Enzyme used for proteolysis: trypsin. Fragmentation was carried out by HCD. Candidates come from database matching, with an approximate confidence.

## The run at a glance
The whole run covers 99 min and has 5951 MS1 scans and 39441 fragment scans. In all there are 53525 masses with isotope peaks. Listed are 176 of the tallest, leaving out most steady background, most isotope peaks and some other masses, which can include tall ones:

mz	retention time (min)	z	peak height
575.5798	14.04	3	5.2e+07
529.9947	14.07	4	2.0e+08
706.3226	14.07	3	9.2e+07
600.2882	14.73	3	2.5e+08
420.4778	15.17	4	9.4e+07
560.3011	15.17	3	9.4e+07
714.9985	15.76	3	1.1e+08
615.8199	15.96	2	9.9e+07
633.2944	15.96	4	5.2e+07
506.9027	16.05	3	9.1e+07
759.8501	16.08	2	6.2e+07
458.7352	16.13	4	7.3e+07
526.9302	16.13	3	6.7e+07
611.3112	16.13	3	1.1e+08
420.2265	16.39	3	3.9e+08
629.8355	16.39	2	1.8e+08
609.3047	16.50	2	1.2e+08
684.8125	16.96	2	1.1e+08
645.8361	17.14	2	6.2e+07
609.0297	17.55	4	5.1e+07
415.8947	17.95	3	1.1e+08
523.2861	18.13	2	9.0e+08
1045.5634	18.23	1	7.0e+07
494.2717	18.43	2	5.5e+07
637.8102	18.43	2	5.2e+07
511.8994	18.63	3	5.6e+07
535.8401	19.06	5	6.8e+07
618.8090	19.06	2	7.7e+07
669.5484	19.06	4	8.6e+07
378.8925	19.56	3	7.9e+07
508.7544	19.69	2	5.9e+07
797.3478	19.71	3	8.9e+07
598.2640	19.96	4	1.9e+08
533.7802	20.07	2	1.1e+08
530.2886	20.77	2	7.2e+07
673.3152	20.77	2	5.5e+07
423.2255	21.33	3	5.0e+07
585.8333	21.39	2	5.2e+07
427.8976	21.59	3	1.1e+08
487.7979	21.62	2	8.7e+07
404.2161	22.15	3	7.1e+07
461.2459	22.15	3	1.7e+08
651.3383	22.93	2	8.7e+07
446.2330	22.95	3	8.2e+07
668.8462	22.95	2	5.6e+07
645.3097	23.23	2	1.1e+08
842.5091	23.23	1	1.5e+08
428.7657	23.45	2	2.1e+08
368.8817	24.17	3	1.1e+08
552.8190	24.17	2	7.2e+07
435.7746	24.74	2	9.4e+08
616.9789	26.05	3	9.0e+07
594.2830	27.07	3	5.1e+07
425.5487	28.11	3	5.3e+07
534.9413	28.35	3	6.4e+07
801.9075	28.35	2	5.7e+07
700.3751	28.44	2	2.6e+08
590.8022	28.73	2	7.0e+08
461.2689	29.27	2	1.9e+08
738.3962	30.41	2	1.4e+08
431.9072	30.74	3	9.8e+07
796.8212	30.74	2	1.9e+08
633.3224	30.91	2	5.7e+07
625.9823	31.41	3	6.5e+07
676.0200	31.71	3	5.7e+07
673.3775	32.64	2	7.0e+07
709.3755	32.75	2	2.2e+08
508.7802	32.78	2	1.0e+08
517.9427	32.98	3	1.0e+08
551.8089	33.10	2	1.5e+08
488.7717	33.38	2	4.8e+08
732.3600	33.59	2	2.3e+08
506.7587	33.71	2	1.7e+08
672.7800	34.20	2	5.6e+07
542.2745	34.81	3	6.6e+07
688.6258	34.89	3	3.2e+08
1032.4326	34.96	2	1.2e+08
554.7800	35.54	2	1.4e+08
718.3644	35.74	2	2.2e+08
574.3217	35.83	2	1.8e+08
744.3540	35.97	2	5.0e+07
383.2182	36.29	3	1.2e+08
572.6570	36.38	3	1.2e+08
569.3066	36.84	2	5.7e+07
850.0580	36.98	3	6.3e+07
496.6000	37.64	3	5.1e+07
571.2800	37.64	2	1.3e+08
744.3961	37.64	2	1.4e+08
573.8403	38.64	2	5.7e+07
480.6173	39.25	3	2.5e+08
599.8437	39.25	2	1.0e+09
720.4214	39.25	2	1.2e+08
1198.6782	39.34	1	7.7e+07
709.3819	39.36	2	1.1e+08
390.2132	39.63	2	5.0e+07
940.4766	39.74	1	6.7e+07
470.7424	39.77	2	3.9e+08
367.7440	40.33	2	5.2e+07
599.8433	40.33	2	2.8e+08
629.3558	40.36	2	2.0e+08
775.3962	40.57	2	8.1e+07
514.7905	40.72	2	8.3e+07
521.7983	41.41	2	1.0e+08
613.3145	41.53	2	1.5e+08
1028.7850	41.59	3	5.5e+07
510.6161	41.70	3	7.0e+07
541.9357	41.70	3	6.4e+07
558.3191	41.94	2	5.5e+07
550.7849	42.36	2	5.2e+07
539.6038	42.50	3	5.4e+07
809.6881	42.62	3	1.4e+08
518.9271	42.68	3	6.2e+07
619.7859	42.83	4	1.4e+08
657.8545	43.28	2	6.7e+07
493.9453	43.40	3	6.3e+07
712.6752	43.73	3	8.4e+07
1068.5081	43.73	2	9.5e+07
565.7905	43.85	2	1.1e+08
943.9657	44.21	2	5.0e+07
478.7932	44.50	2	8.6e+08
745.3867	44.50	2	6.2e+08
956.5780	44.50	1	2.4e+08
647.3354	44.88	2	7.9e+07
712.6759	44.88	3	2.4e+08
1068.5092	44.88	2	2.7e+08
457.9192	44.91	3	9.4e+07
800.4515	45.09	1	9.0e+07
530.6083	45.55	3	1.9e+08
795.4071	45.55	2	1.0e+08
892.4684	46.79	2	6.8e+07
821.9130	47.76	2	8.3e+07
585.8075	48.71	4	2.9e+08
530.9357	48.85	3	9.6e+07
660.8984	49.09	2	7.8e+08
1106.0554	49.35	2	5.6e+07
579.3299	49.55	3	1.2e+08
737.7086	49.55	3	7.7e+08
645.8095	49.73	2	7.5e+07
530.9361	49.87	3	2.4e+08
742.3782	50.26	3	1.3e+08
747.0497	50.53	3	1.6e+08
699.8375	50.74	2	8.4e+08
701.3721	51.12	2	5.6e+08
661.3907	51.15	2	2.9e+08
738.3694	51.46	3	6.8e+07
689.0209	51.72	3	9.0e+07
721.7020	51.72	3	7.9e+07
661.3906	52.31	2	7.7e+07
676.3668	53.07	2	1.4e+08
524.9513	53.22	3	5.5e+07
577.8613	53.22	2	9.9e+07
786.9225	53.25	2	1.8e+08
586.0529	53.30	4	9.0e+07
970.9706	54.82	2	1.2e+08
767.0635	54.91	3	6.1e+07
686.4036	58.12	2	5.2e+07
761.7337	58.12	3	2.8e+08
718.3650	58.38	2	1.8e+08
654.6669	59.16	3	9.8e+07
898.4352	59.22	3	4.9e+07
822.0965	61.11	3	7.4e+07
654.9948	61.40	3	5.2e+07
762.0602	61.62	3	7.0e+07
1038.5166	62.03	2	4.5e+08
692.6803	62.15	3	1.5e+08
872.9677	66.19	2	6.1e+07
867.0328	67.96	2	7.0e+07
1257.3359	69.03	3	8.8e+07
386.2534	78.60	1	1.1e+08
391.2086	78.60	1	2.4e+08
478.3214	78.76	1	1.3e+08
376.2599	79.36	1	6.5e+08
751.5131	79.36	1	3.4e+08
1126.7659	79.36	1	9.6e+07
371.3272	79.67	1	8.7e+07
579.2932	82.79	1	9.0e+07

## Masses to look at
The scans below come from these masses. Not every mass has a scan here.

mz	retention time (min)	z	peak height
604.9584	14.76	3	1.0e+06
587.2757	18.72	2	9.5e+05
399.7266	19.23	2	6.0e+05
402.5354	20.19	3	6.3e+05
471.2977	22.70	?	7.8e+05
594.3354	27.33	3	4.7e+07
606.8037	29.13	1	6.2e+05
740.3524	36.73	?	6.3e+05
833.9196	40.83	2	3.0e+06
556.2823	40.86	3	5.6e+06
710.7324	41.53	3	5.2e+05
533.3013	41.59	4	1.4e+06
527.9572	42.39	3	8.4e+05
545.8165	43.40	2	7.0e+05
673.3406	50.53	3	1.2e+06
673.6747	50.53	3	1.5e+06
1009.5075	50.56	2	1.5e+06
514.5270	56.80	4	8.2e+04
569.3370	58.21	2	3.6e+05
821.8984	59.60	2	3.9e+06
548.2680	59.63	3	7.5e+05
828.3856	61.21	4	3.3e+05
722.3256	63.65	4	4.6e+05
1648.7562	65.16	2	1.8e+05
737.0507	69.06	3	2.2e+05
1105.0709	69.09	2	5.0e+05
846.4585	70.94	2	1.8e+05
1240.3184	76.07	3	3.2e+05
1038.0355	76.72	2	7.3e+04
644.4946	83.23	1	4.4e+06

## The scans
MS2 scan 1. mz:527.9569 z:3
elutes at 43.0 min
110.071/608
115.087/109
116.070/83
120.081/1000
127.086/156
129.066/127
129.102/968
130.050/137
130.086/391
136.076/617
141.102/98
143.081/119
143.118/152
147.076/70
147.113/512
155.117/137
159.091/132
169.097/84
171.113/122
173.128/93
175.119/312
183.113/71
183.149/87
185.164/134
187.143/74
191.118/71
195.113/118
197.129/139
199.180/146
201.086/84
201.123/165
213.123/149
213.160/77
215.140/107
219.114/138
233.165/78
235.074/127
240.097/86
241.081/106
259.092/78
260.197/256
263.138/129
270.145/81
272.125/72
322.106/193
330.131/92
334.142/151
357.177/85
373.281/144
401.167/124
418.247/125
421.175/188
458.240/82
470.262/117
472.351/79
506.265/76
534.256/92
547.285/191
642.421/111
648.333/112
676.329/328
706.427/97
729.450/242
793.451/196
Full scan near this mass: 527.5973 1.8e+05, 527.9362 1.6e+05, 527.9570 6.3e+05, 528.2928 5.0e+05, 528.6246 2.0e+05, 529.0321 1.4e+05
Marked peaks: immonium F = 120.081, y1-18 = 129.102, y1 = 147.113, y1-17 = 130.086, b6 = 676.329, y2 = 260.197, y7-64 = 729.450, y7 = 793.451, internal SSM[+15.9949] = 322.106, b5 = 547.285, internal SSM[+15.9949]V = 421.175, internal SM[+15.9949]V = 334.142, y3 = 373.281, b4 = 418.247, internal AAEE = 401.167, a6 = 648.333, y6-64 = 642.421, y6 = 706.427, internal AEE = 330.131, y4 = 472.351, y3(2+) = 187.143, internal AAE = 272.125
Sequence: KFAAEEISSM[+15.9949]VLIK
Est. probability: 0.99
Next best: -

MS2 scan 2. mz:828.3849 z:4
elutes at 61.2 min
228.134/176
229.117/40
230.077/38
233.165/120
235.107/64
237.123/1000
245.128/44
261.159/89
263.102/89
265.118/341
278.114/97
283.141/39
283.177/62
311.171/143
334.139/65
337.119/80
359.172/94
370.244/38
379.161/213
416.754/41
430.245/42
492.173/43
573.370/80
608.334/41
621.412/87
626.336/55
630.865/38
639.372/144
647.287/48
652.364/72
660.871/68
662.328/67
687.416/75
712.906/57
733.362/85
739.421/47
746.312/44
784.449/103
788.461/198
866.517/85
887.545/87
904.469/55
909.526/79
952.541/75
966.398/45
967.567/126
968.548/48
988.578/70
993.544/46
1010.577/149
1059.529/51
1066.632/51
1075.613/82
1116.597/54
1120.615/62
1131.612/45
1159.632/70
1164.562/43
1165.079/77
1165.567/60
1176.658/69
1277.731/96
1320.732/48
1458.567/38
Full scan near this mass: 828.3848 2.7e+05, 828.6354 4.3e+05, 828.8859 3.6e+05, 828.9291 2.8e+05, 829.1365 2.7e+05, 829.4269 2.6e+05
Marked peaks: a2 = 237.123, b2 = 265.118, b3 = 379.161, y6 = 788.461, y9 = 1075.613, y4 = 573.370, y5 = 687.416, y8 = 988.578, y10-17 = 1159.632, y10 = 1176.658, internal PDFRDD = 746.312, internal FDND = 492.173, y19(2+) = 1164.562, y3-18 = 370.244
Sequence: TYNIFDNDPDFRDDYGWTSTVTNK[+57.0215]QLK
Est. probability: 0.40
Next best: something else, probability 0.60

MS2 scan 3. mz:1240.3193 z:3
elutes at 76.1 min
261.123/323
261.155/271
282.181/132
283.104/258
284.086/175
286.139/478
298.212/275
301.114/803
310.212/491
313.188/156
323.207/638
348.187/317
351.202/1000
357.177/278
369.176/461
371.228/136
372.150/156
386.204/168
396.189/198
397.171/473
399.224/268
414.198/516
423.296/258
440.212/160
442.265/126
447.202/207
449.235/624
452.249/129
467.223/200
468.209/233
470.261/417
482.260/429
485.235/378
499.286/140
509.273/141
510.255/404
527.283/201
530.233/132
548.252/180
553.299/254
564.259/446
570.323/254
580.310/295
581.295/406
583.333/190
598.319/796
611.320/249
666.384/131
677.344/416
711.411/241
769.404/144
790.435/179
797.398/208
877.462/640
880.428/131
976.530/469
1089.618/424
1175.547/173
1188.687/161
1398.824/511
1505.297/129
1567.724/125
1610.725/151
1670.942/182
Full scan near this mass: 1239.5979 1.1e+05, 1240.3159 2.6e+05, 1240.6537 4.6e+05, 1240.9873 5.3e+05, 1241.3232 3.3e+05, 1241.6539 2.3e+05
Marked peaks: internal PPGV = 351.202, b3 = 301.114, b6 = 598.319, y8 = 877.462, y4 = 449.235, b4 = 414.198, y13 = 1398.824, internal PLV = 310.212, internal GDL = 286.139, b4-17 = 397.171, y9 = 976.530, y5 = 564.259, y10 = 1089.618, y6 = 677.344, b6-17 = 581.295, b5-17 = 510.255, internal PY = 261.123, y3 = 348.187, b6-18 = 580.310, internal LIA = 298.212, y2 = 261.155, internal GDLI = 399.224, b3-18 = 283.104, internal PLVI = 423.296, a6 = 570.323, internal PPGVPY = 611.320, internal PYW = 447.202, b5 = 527.283, b4-18 = 396.189, y16 = 1670.942, internal PYWT = 548.252, y7 = 790.435, b3-17 = 284.086, a4 = 386.204, y11 = 1188.687, b5-18 = 509.273, a5 = 499.286, internal AIP = 282.181
Sequence: QGDLIAIPPGVPYWTYNYGNTPLVIVSLLDTSNK
Est. probability: 0.99
Next best: -

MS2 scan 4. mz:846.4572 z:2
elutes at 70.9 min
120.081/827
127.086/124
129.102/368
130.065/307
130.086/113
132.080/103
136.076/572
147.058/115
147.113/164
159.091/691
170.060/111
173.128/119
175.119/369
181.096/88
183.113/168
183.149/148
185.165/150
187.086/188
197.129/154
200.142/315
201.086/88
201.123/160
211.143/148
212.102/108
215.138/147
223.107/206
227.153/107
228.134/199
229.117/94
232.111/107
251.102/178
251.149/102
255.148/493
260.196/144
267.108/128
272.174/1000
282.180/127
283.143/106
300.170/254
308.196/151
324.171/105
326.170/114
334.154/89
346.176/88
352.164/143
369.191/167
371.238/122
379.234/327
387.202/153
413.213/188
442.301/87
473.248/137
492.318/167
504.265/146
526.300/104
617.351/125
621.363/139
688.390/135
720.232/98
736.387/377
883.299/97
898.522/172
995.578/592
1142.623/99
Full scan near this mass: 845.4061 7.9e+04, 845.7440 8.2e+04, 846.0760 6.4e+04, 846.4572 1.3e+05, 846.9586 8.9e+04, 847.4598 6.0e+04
Marked peaks: a2 = 272.174, immonium F = 120.081, immonium W = 159.091, y9 = 995.578, immonium Y = 136.076, y1-18 = 129.102, internal PPLA = 379.234, b2 = 300.170, internal SY-28 = 223.107, internal SY = 251.102, y8 = 898.522, internal LS-18 = 183.113, b3-18 = 369.191, internal PPLAI = 492.318, y1 = 147.113, internal LS = 201.123, b3 = 387.202, internal PPL = 308.196, internal PL-28 = 183.149, internal PL = 211.143, y4 = 504.265, y2 = 260.196, internal PPLAIE = 621.363, y6 = 688.390, internal PLA = 282.180, y5 = 617.351, internal LS-28 = 173.128, y1-17 = 130.086, internal DL = 229.117
Sequence: WLSYFPPLAIEDLK
Est. probability: 0.99
Next best: -

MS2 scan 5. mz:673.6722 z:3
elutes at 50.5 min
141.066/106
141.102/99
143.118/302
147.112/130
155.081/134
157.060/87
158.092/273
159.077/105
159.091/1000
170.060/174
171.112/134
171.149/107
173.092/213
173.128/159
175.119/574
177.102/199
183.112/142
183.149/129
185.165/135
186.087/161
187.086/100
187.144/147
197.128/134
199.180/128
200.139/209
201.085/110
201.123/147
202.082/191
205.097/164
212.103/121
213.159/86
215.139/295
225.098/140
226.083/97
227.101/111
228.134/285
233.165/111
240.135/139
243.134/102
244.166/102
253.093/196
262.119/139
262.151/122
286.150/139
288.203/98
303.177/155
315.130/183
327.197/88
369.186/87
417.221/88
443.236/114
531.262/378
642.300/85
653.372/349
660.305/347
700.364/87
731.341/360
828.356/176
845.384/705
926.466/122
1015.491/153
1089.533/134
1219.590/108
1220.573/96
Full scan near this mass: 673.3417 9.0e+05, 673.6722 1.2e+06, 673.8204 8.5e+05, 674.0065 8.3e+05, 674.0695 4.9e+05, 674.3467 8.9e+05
Marked peaks: y7 = 845.384, y1 = 175.119, y4 = 531.262, y6 = 731.341, y5 = 660.305, y1-17 = 158.092, internal NAE = 315.130, y7-17 = 828.356, y2 = 303.177, y9 = 1015.491, internal GFG = 262.119, y2-17 = 286.150, y11 = 1219.590, b2-18 = 141.066, b2 = 159.077, y3 = 417.221, b7 = 700.364, y5-18 = 642.300
Sequence: ASSNLNLVGFGINAENNQR selected as M+1
Est. probability: 0.98
Next best: -

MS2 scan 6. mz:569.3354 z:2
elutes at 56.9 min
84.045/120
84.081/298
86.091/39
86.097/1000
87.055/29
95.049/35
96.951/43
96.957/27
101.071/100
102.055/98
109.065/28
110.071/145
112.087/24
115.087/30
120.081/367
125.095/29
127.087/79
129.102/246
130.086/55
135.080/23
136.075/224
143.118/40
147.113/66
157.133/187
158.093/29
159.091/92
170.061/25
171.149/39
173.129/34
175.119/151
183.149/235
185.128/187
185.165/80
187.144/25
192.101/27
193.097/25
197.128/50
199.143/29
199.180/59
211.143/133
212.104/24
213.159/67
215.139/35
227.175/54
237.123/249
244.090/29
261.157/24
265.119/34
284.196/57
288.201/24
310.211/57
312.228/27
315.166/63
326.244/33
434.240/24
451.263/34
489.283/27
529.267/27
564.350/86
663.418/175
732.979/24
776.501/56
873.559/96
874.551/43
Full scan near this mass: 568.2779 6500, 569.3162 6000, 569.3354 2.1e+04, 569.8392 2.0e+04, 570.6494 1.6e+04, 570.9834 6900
Marked peaks: immonium L/I = 86.097, a2 = 237.123, immonium Y = 136.075, y5 = 663.418, y1 = 175.119, y7 = 873.559, y4 = 564.350, internal PIV = 310.211, y6 = 776.501, b2 = 265.119, y3 = 451.263, internal IVL = 326.244, y1-17 = 158.093, y3-17 = 434.240, y2 = 288.201, immonium R-17 = 112.087
Sequence: TYPIVLYLR
Est. probability: 0.99
Next best: -

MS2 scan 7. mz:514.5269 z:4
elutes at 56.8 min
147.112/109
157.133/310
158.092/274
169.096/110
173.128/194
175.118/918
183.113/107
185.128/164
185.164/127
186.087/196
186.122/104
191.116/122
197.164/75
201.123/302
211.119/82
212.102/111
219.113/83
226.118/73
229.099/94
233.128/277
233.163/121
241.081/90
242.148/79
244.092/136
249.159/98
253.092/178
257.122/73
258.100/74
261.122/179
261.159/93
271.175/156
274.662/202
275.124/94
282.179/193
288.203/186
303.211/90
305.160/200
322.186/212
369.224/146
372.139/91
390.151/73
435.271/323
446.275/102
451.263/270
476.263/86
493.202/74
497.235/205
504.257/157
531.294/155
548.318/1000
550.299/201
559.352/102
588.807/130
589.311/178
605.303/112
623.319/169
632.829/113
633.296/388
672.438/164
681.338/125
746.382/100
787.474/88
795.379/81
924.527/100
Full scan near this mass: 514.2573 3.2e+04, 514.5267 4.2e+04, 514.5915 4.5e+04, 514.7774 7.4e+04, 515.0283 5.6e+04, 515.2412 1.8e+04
Marked peaks: y4 = 548.318, y1 = 175.118, y1-17 = 158.092, y3 = 451.263, y4(2+) = 274.662, b2-17 = 282.179, y2 = 288.203, b9(2+) isotope = 589.311, b10-18(2+) = 623.319, b5 = 672.438, y2-17 = 271.175, b8(2+) = 531.294, b9(2+) = 588.807, b1 = 186.122, b3 = 446.275, b4 = 559.352, b7 = 924.527, b6 = 787.474, internal DHH = 390.151
Sequence: [+57.0215]-KLFLLDHHDSIMPYLR
Est. probability: 0.60
Next best: K[+57.0215]LFLLDHHDSIMPYLR, probability 0.15; something else, probability 0.25

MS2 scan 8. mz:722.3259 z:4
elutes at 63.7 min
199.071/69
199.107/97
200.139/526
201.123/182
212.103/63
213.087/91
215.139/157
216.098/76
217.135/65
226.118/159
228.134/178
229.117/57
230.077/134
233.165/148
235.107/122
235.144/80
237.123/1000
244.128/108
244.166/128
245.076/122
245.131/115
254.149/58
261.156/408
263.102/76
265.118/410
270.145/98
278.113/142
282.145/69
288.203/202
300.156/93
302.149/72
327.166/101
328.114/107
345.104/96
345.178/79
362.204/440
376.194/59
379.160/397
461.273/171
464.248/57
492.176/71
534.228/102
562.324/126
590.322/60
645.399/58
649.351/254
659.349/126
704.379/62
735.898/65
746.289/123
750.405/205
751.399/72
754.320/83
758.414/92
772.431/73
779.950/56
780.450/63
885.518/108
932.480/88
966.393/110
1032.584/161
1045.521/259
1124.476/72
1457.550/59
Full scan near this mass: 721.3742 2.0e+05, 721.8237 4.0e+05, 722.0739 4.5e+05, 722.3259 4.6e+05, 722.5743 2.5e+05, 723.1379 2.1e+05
Marked peaks: a2 = 237.123, y3 = 362.204, b2 = 265.118, y2 = 261.156, b3 = 379.160, y6 = 649.351, y7 = 750.405, y4 = 461.273, y5 = 562.324, b8-17 = 966.393, y2-17 = 244.128, internal DPD = 328.114, internal DFRD = 534.228, internal DND = 345.104, y3-17 = 345.178, internal FDND = 492.176
Sequence: TYNIFDNDPDFRDDYGWTSTVTNK selected as M+2
Est. probability: 0.90
Next best: -

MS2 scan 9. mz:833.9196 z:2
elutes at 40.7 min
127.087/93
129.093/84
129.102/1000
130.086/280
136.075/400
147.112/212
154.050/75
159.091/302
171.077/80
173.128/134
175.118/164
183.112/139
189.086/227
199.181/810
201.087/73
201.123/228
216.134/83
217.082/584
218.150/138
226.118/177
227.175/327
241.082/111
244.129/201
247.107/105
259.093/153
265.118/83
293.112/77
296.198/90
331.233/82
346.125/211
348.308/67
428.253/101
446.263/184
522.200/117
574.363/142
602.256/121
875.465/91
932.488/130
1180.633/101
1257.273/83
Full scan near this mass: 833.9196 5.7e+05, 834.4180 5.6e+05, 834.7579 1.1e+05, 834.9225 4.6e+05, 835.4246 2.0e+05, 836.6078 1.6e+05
Marked peaks: y1-18 = 129.102, a2 = 199.181, internal SE = 217.082, immonium Y = 136.075, b2 = 227.175, immonium W = 159.091, y1-17 = 130.086, y2-17 = 201.123, internal SE-28 = 189.086, y1 = 147.112, internal SEE = 346.125, internal DK = 244.129, y4 = 446.263, internal EE = 259.093, y5 = 574.363, y2 = 218.150, y8 = 932.488, internal YGWD = 522.200, internal EE-18 = 241.082, y4-18 = 428.253, y7 = 875.465, b3-18 = 296.198, internal EY-28 = 265.118, internal DK-28 = 216.134, y3 = 331.233, internal EY = 293.112
Sequence: ILSEEYGWDKDLAK
Est. probability: 0.99
Next best: -

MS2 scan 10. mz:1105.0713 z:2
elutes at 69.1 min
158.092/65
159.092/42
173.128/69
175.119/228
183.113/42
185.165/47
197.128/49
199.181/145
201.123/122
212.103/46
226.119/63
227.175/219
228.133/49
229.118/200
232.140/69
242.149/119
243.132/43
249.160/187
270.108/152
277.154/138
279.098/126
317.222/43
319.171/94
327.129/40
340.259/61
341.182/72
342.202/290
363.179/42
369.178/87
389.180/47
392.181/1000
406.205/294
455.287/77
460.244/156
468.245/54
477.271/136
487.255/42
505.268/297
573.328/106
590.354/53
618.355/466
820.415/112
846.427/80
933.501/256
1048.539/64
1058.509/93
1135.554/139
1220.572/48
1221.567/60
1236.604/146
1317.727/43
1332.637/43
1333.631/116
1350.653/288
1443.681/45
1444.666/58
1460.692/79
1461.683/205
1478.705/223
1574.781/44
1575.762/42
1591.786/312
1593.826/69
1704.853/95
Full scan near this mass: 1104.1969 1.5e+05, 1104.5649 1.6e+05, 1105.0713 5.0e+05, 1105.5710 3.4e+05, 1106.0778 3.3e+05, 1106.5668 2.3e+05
Marked peaks: b3 = 392.181, b5 = 618.355, b14 = 1591.786, b4 = 505.268, y4 = 406.205, internal DLL = 342.202, y13 = 1350.653, y9 = 933.501, y1 = 175.119, y14 = 1478.705, internal LL = 227.175, y14-17 = 1461.683, internal DL = 229.118, a2 = 249.160, y12 = 1236.604, internal LL-28 = 199.181, y11 = 1135.554, b2 = 277.154, a4 = 477.271, internal YD = 279.098, internal LS = 201.123, internal LQ = 242.149, y13-17 = 1333.631, y8 = 820.415, b15 = 1704.853, y3 = 319.171, y14-18 = 1460.692, internal DLLL = 455.287, internal LS-28 = 173.128, y2 = 232.140, y1-17 = 158.092, y10 = 1048.539, internal LLL = 340.259, a5 = 590.354, y4-17 = 389.180, y13-18 = 1332.637, internal LS-18 = 183.113, b4-18 = 487.255
Sequence: LYDLLLQNTSDLSDLVSSGR
Est. probability: 0.99
Next best: -

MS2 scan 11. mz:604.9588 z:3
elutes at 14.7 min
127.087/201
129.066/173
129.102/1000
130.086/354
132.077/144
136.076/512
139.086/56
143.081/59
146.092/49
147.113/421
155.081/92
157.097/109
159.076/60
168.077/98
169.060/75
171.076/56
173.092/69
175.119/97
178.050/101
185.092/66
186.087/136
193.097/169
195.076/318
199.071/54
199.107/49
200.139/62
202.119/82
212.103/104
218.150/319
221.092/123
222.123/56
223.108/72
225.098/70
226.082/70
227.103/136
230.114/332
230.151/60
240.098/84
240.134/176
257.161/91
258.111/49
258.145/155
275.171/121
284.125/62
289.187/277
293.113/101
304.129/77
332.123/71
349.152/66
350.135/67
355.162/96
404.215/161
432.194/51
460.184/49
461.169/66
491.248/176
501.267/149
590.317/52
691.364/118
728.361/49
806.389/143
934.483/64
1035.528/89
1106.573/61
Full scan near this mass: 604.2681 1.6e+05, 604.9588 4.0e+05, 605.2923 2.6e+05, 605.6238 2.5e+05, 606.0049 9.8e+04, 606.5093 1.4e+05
Marked peaks: y1-18 = 129.102, immonium Y = 136.076, y1 = 147.113, y1-17 = 130.086, b2 = 230.114, y2 = 218.150, y3 = 289.187, y5 = 491.248, y4 = 404.215, y8 = 806.389, y7 = 691.364, b2-18 = 212.103, y10 = 1035.528, a2 = 202.119, internal GYE-18 = 332.123, internal GYE = 350.135, internal QGY = 349.152, y9 = 934.483, y2-18 = 200.139, y11 = 1106.573, y6 = 590.317, internal N[+0.9840]AA = 258.111
Sequence: TQQGYEATKDTVSN[+0.9840]AAK
Est. probability: 0.99
Next best: -

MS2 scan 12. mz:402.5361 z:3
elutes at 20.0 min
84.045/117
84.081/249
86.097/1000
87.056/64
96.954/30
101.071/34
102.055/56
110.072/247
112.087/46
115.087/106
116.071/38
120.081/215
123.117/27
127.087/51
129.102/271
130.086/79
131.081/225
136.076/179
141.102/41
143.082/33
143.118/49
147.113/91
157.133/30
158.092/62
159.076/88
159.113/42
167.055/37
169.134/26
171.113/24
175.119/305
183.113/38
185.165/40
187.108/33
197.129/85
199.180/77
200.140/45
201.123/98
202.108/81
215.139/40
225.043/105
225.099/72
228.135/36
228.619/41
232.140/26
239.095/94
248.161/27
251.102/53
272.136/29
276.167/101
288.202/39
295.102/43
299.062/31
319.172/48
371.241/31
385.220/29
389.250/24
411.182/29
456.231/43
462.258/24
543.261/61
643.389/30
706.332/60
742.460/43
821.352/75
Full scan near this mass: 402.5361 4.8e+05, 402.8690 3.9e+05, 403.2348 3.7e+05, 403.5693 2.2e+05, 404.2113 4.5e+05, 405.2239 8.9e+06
Marked peaks: immonium L/I = 86.097, y1 = 175.119, immonium H = 110.072, a2 = 131.081, immonium Y = 136.076, b2 = 159.076, y7 = 821.352, internal SH = 225.099, y1-17 = 158.092, y5 = 543.261, y6 = 706.332, internal YS = 251.102, y3 = 319.172, immonium R-17 = 112.087, y4 = 456.231, y4(2+) = 228.619, y5(2+) = 272.136, y7(2+) = 411.182, y2 = 232.140
Sequence: SALIDYSHSGR
Est. probability: 0.99
Next best: -

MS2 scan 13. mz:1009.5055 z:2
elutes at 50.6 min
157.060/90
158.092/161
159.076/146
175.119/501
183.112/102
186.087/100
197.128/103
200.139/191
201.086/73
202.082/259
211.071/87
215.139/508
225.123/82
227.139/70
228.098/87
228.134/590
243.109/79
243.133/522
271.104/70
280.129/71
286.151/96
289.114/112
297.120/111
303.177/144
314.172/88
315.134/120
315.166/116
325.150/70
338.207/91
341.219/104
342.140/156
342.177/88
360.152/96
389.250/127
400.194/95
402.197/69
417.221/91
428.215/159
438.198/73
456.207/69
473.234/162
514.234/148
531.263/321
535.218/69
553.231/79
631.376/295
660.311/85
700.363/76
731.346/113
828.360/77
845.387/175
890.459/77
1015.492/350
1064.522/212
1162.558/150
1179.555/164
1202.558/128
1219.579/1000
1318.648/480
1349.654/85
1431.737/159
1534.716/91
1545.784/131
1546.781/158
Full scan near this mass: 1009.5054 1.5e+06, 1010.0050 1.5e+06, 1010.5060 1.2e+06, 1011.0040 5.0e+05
Marked peaks: y11 = 1219.579, internal NL = 228.134, y1 = 175.119, y12 = 1318.648, y9 = 1015.492, y4 = 531.263, internal SN = 202.082, internal NL-28 = 200.139, y7 = 845.387, b5 = 473.234, y1-17 = 158.092, y13 = 1431.737, internal INAE = 428.215, y14 isotope = 1546.781, b4-18 = 342.140, y10 = 1162.558, y4-17 = 514.234, b2 = 159.076, y2 = 303.177, y14 = 1545.784, y11-17 = 1202.558, internal SNL = 315.166, y6 = 731.346, internal SSN = 289.114, internal LNL = 341.219, internal NA = 186.087, b4 = 360.152, y2-17 = 286.151, y3-17 = 400.194, y3 = 417.221, internal NLN = 342.177, b3-18 = 228.098, y5 = 660.311, internal NQ = 243.109, y7-17 = 828.360, b7 = 700.363, internal AE = 201.086, internal SSN-18 = 271.104, internal SSNL = 402.197, b5-17 = 456.207
Sequence: ASSNLNLVGFGINAENNQR
Est. probability: 0.99
Next best: -
Probable co-eluting peptide: EILEANGLDSSGSDLEITR, 2+, precursor 1010.00. Ions: b2 = 243.133, y3 = 389.250, y5 = 631.376, y8 = 890.459, y10 = 1064.522, y11 = 1179.555, y13 = 1349.654

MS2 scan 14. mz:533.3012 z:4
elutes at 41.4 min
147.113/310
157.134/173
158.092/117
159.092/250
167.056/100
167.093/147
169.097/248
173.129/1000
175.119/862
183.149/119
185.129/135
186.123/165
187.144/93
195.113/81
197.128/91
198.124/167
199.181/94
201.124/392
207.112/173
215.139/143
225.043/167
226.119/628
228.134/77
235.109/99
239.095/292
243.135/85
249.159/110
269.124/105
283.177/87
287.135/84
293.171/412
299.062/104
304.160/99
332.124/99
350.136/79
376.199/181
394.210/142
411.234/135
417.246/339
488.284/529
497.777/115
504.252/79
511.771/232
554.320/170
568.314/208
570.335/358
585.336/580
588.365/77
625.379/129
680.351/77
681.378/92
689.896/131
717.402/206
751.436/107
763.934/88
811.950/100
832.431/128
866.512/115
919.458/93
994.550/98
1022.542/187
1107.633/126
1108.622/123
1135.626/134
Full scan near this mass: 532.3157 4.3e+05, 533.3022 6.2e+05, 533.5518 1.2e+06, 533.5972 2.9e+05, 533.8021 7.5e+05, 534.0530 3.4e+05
Marked peaks: y1 = 175.119, y5 = 585.336, y4 = 488.284, y5(2+) = 293.171, y3 = 417.246, b2-17 = 169.097, y5-17 = 568.314, b2 = 186.123, b4-17 = 394.210, b4 = 411.234, y12(2+) = 689.896, y11(2+) = 625.379, y1-17 = 158.092, y8 = 866.512, y7-18 = 751.436, y14(2+) = 811.950, y2 = 304.160, b12(2+) = 681.378, b3 = 283.177, y2-17 = 287.135
Sequence: GKPQPPFEQVRPALPALER
Est. probability: 0.99
Next best: -

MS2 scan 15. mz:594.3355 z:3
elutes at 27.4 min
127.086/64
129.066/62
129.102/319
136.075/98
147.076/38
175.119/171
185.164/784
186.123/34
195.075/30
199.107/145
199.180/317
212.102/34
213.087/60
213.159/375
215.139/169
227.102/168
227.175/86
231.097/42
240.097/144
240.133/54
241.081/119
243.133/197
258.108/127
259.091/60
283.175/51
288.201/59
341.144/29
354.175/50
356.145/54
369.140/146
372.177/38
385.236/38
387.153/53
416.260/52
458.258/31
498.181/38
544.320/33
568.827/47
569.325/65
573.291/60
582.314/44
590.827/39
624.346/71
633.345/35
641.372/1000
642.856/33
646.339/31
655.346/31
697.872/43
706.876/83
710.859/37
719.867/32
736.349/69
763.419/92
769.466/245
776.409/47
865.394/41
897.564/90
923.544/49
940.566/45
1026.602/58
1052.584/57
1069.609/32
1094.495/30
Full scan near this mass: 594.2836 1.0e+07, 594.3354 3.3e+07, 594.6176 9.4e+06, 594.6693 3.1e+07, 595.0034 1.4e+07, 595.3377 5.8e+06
Marked peaks: y5 = 641.372, y6 = 769.466, y1 = 175.119, internal EEQ-18 = 369.140, y12(2+) = 763.419, y7 = 897.564, y11(2+) = 706.876, y5-17 = 624.346, y9-17(2+) = 569.325, y2 = 288.201, y8 = 1026.602, internal EEQ = 387.153, y3 = 416.260, internal PQQ = 354.175, y9-18(2+) = 568.827, y11-18(2+) = 697.872, internal LEE = 372.177, y6(2+) = 385.236, y10-18(2+) = 633.345, y4 = 544.320
Sequence: [+43.0058]-VLLEEQEKKPQQLR
Est. probability: 0.45
Next best: VLLEEQEK[+43.0058]KPQQLR, probability 0.40; something else, probability 0.15

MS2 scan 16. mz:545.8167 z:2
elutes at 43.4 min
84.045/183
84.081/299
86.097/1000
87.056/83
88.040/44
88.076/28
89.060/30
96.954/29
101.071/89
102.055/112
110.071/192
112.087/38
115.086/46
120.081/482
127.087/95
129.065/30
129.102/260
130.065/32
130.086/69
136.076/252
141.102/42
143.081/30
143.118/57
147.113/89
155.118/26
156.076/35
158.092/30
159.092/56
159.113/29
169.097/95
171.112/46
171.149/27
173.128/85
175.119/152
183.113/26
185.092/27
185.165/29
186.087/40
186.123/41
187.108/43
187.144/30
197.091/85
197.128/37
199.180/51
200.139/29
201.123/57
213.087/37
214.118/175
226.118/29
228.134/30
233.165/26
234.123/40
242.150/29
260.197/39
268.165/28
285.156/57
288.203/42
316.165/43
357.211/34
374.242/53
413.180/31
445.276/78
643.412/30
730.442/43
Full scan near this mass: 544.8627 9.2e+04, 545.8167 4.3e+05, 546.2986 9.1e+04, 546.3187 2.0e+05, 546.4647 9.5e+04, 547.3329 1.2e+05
Marked peaks: immonium L/I = 86.097, immonium F = 120.081, immonium K-17 = 84.081, y1-18 = 129.102, b2 = 214.118, internal SV-18 = 169.097, y1 = 147.113, b2-17 = 197.091, immonium N = 87.056, y4 = 445.276, y1-17 = 130.086, internal VA-28 = 143.118, internal VAN = 285.156, y3 = 374.242, internal VA = 171.112, y7 = 730.442, internal SV = 187.108, a2 = 186.123, internal AN = 186.087, y2 = 260.197, y3-17 = 357.211, y6 = 643.412, internal NL = 228.134, internal AN-28 = 158.092, internal SV-28 = 159.113, internal NL-28 = 200.139
Sequence: VNFSVVANLK
Est. probability: 0.99
Next best: -

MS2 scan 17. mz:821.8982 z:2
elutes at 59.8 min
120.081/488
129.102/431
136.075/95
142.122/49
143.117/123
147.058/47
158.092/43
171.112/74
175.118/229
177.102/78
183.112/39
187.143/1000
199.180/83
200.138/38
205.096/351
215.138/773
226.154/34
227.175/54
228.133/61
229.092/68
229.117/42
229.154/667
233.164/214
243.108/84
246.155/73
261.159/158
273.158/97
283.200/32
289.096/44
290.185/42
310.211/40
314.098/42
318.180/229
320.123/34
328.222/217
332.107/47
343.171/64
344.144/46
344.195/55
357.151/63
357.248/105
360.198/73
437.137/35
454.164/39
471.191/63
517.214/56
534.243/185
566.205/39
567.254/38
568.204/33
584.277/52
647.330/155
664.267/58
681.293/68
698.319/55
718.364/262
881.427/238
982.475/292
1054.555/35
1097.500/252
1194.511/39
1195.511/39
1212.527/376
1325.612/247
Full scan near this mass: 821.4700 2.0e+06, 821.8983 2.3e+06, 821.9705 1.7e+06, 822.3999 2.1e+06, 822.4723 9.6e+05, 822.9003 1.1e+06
Marked peaks: immonium F = 120.081, y10 = 1212.527, b2 = 205.096, y8 = 982.475, y6 = 718.364, y9 = 1097.500, y11 = 1325.612, y7 = 881.427, y1 = 175.118, b3 = 318.180, y4 = 534.243, y5 = 647.330, internal GI-28 = 143.117, immonium Y = 136.075, internal IL-28 = 199.180, a2 = 177.102, internal GI = 171.112, y3 = 360.198, y2 = 246.155, y3-17 = 343.171, y4-17 = 517.214, internal IL = 227.175, internal DDT = 332.107, internal LDD = 344.144, internal C[+71.0371]N = 289.096, y1-17 = 158.092, a3 = 290.185, internal LD = 229.117, internal DDT-18 = 314.098, y10-17 = 1195.511, y10-18 = 1194.511
Sequence: FGILDDTYALC[+71.0371]NAR
Est. probability: 0.90
Next best: -

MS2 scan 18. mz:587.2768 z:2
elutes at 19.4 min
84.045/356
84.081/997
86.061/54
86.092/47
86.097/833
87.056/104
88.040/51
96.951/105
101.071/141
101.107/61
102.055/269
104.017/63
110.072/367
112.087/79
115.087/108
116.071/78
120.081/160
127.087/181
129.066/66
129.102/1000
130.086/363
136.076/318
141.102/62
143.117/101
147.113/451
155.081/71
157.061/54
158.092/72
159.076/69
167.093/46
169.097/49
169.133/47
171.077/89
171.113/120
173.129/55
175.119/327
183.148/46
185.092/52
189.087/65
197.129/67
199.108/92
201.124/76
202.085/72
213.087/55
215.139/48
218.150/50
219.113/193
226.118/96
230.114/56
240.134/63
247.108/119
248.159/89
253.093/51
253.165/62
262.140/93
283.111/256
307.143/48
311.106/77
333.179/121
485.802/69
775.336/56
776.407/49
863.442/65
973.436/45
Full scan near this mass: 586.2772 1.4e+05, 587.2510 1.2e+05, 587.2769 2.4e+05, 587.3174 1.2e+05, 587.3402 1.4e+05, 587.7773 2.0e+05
Marked peaks: y1-18 = 129.102, immonium K-17 = 84.081, immonium L/I = 86.097, y1 = 147.113, y1-17 = 130.086, immonium Y = 136.076, a2 = 283.111, y3 = 333.179, b2-64 = 247.108, y2 = 262.140, b2 = 311.106, y9 = 863.442, immonium K = 101.107, internal SAA = 230.114, immonium D = 88.040, y8 = 776.407
Sequence: M[+15.9949]YSAASTIADK
Est. probability: 0.99
Next best: -

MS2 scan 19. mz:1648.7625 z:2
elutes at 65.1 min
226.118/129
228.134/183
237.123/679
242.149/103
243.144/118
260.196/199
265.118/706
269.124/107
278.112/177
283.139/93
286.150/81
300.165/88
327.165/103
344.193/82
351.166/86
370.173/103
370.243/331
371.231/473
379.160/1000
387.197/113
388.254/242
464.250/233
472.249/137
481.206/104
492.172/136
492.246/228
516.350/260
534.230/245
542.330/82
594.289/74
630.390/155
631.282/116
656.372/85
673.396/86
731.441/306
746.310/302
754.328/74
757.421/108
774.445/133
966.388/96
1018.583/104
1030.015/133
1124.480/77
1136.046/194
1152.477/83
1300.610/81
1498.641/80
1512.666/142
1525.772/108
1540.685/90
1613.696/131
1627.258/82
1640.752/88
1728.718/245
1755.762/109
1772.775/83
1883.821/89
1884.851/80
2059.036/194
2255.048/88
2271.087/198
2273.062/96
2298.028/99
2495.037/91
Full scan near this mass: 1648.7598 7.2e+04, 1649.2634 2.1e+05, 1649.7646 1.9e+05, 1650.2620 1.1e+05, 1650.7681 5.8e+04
Marked peaks: none made
Sequence: none found

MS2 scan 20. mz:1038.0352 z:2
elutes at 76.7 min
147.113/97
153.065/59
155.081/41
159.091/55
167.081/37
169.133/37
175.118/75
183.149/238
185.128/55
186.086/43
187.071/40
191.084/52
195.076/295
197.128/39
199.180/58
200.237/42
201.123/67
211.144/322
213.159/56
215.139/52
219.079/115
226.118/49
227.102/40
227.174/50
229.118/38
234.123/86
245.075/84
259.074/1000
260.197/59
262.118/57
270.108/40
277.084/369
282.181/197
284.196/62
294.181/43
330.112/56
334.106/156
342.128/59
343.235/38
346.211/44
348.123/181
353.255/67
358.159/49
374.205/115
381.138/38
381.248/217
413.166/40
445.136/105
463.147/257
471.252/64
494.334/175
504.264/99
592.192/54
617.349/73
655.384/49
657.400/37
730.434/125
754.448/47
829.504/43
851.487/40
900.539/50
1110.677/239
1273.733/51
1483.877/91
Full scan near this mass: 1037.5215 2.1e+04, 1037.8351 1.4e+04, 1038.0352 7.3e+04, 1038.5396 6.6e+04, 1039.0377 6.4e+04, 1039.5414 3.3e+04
Marked peaks: b2-18 = 259.074, b2 = 277.084, internal PL = 211.144, b4 = 463.147, y10 = 1110.677, internal PL-28 = 183.149, internal PIAV = 381.248, internal PIA = 282.181, b3 = 348.123, internal PIAVL = 494.334, internal M[+15.9949]AD = 334.106, y6 = 730.434, internal M[+15.9949]A = 219.079, internal PLY = 374.205, b4-18 = 445.136, y4 = 504.264, y1 = 147.113, y13 = 1483.877, internal DE = 245.075, y5 = 617.349, internal ID-28 = 201.123, internal IAV = 284.196, internal DEP = 342.128, y2 = 260.197, internal LI-28 = 199.180, internal VL = 213.159, b3-18 = 330.112, internal IA = 185.128, b5 = 592.192, internal M[+15.9949]A-28 = 191.084, y11 = 1273.733, y8 = 900.539, internal LI = 227.174, internal IDE = 358.159, internal PLYPIA = 655.384, y7 = 829.504, internal AD = 187.071, internal ADEP = 413.166, internal EP = 227.102, internal ID = 229.118
Sequence: [+42.0106]-SM[+15.9949]ADEPLYPIAVLIDELK
Est. probability: 0.99
Next best: -

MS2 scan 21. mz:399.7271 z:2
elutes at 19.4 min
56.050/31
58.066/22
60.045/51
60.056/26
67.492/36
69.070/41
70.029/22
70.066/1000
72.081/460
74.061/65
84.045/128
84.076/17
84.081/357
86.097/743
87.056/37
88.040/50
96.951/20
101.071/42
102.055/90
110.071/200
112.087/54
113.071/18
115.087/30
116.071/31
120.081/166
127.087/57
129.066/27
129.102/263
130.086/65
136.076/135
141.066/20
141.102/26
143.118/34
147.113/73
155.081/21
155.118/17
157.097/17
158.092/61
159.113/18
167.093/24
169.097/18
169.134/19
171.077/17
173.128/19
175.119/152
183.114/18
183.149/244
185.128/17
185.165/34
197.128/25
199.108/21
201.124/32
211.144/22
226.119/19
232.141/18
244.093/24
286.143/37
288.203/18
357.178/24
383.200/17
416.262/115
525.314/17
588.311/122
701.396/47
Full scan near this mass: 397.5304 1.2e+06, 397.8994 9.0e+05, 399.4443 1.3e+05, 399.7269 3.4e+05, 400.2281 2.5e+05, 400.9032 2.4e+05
Marked peaks: immonium P = 70.066, immonium L/I = 86.097, a2 = 183.149, y1 = 175.119, y6 = 588.311, y4 = 416.262, y1-17 = 158.092, immonium R-17 = 112.087, immonium D = 88.040, y7 = 701.396, internal AG-28 = 101.071, y6-17(2+) = 286.143, internal AG = 129.066, internal GDIA = 357.178, b2 = 211.144, y2 = 232.141, internal IA = 185.128
Sequence: PIGDIAGR
Est. probability: 0.55
Next best: something else, probability 0.45

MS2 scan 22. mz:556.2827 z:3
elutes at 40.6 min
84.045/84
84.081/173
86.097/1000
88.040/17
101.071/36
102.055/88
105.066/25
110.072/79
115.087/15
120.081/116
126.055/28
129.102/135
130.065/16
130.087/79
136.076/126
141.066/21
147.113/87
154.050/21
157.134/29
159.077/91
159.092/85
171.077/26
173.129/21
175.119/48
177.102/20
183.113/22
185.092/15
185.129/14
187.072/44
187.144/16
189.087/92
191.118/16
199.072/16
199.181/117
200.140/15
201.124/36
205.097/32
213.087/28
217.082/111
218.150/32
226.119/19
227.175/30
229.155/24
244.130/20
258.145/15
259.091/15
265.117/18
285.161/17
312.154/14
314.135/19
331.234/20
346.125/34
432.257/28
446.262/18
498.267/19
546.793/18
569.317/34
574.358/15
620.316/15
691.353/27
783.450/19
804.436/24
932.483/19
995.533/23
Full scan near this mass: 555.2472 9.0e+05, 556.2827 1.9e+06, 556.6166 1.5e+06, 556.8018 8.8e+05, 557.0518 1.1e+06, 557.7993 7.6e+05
The same neutral mass as scan 9, at another charge and at about the same time. The peaks in common include scan 9's b2, y1, y2, y3, y4, y5 and y8.
Marked peaks: immonium L/I = 86.097, immonium K-17 = 84.081, y1-18 = 129.102, immonium Y = 136.076, a2 = 199.181, internal SE = 217.082, internal SE-28 = 189.087, immonium E = 102.055, y1 = 147.113, immonium W = 159.092, immonium E-18 = 84.045, y1-17 = 130.087, y2-17 = 201.124, internal SEE = 346.125, y2 = 218.150, b2 = 227.175, internal LA-28 = 157.134, internal DK = 244.130, y3 = 331.234, y8 = 932.483, y4 = 446.262, immonium D = 88.040, internal SE-18 = 199.072, y2-18 = 200.140, y5 = 574.358, internal EE = 259.091, internal LA = 185.129
Sequence: ILSEEYGWDKDLAK
Est. probability: 0.99
Next best: -
Probable co-eluting peptide: GGGPTHLAILSQPPDTIHGSLR, 4+, precursor 556.80. Ions: y1 = 175.119, y4 = 432.257, y5 = 569.317, b7 = 620.316, b8 = 691.353, y7 = 783.450, b9 = 804.436, y9 = 995.533

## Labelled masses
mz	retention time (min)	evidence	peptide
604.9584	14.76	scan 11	TQQGYEATKDTVSN[+0.9840]AAK
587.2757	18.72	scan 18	M[+15.9949]YSAASTIADK
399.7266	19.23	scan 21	PIGDIAGR (uncertain)
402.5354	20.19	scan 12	SALIDYSHSGR
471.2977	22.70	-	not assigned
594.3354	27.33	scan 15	[+43.0058]-VLLEEQEKKPQQLR (site uncertain)
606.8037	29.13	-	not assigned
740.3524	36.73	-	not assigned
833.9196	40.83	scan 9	ILSEEYGWDKDLAK
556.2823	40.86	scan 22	ILSEEYGWDKDLAK
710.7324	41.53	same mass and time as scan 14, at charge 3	GKPQPPFEQVRPALPALER
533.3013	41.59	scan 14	GKPQPPFEQVRPALPALER
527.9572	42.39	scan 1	KFAAEEISSM[+15.9949]VLIK
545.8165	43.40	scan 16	VNFSVVANLK
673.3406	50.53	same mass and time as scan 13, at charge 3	ASSNLNLVGFGINAENNQR
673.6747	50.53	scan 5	ASSNLNLVGFGINAENNQR selected as M+1
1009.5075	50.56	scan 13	ASSNLNLVGFGINAENNQR
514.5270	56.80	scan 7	[+57.0215]-KLFLLDHHDSIMPYLR (uncertain)
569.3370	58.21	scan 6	TYPIVLYLR
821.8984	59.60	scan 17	FGILDDTYALC[+71.0371]NAR
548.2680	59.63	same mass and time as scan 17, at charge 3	FGILDDTYALC[+71.0371]NAR
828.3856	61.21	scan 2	TYNIFDNDPDFRDDYGWTSTVTNK[+57.0215]QLK (only a guess)
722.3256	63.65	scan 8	TYNIFDNDPDFRDDYGWTSTVTNK selected as M+2
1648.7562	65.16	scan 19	not assigned
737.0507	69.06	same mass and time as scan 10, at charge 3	LYDLLLQNTSDLSDLVSSGR
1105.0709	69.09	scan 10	LYDLLLQNTSDLSDLVSSGR
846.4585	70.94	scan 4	WLSYFPPLAIEDLK
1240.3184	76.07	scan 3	QGDLIAIPPGVPYWTYNYGNTPLVIVSLLDTSNK
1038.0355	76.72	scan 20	[+42.0106]-SM[+15.9949]ADEPLYPIAVLIDELK
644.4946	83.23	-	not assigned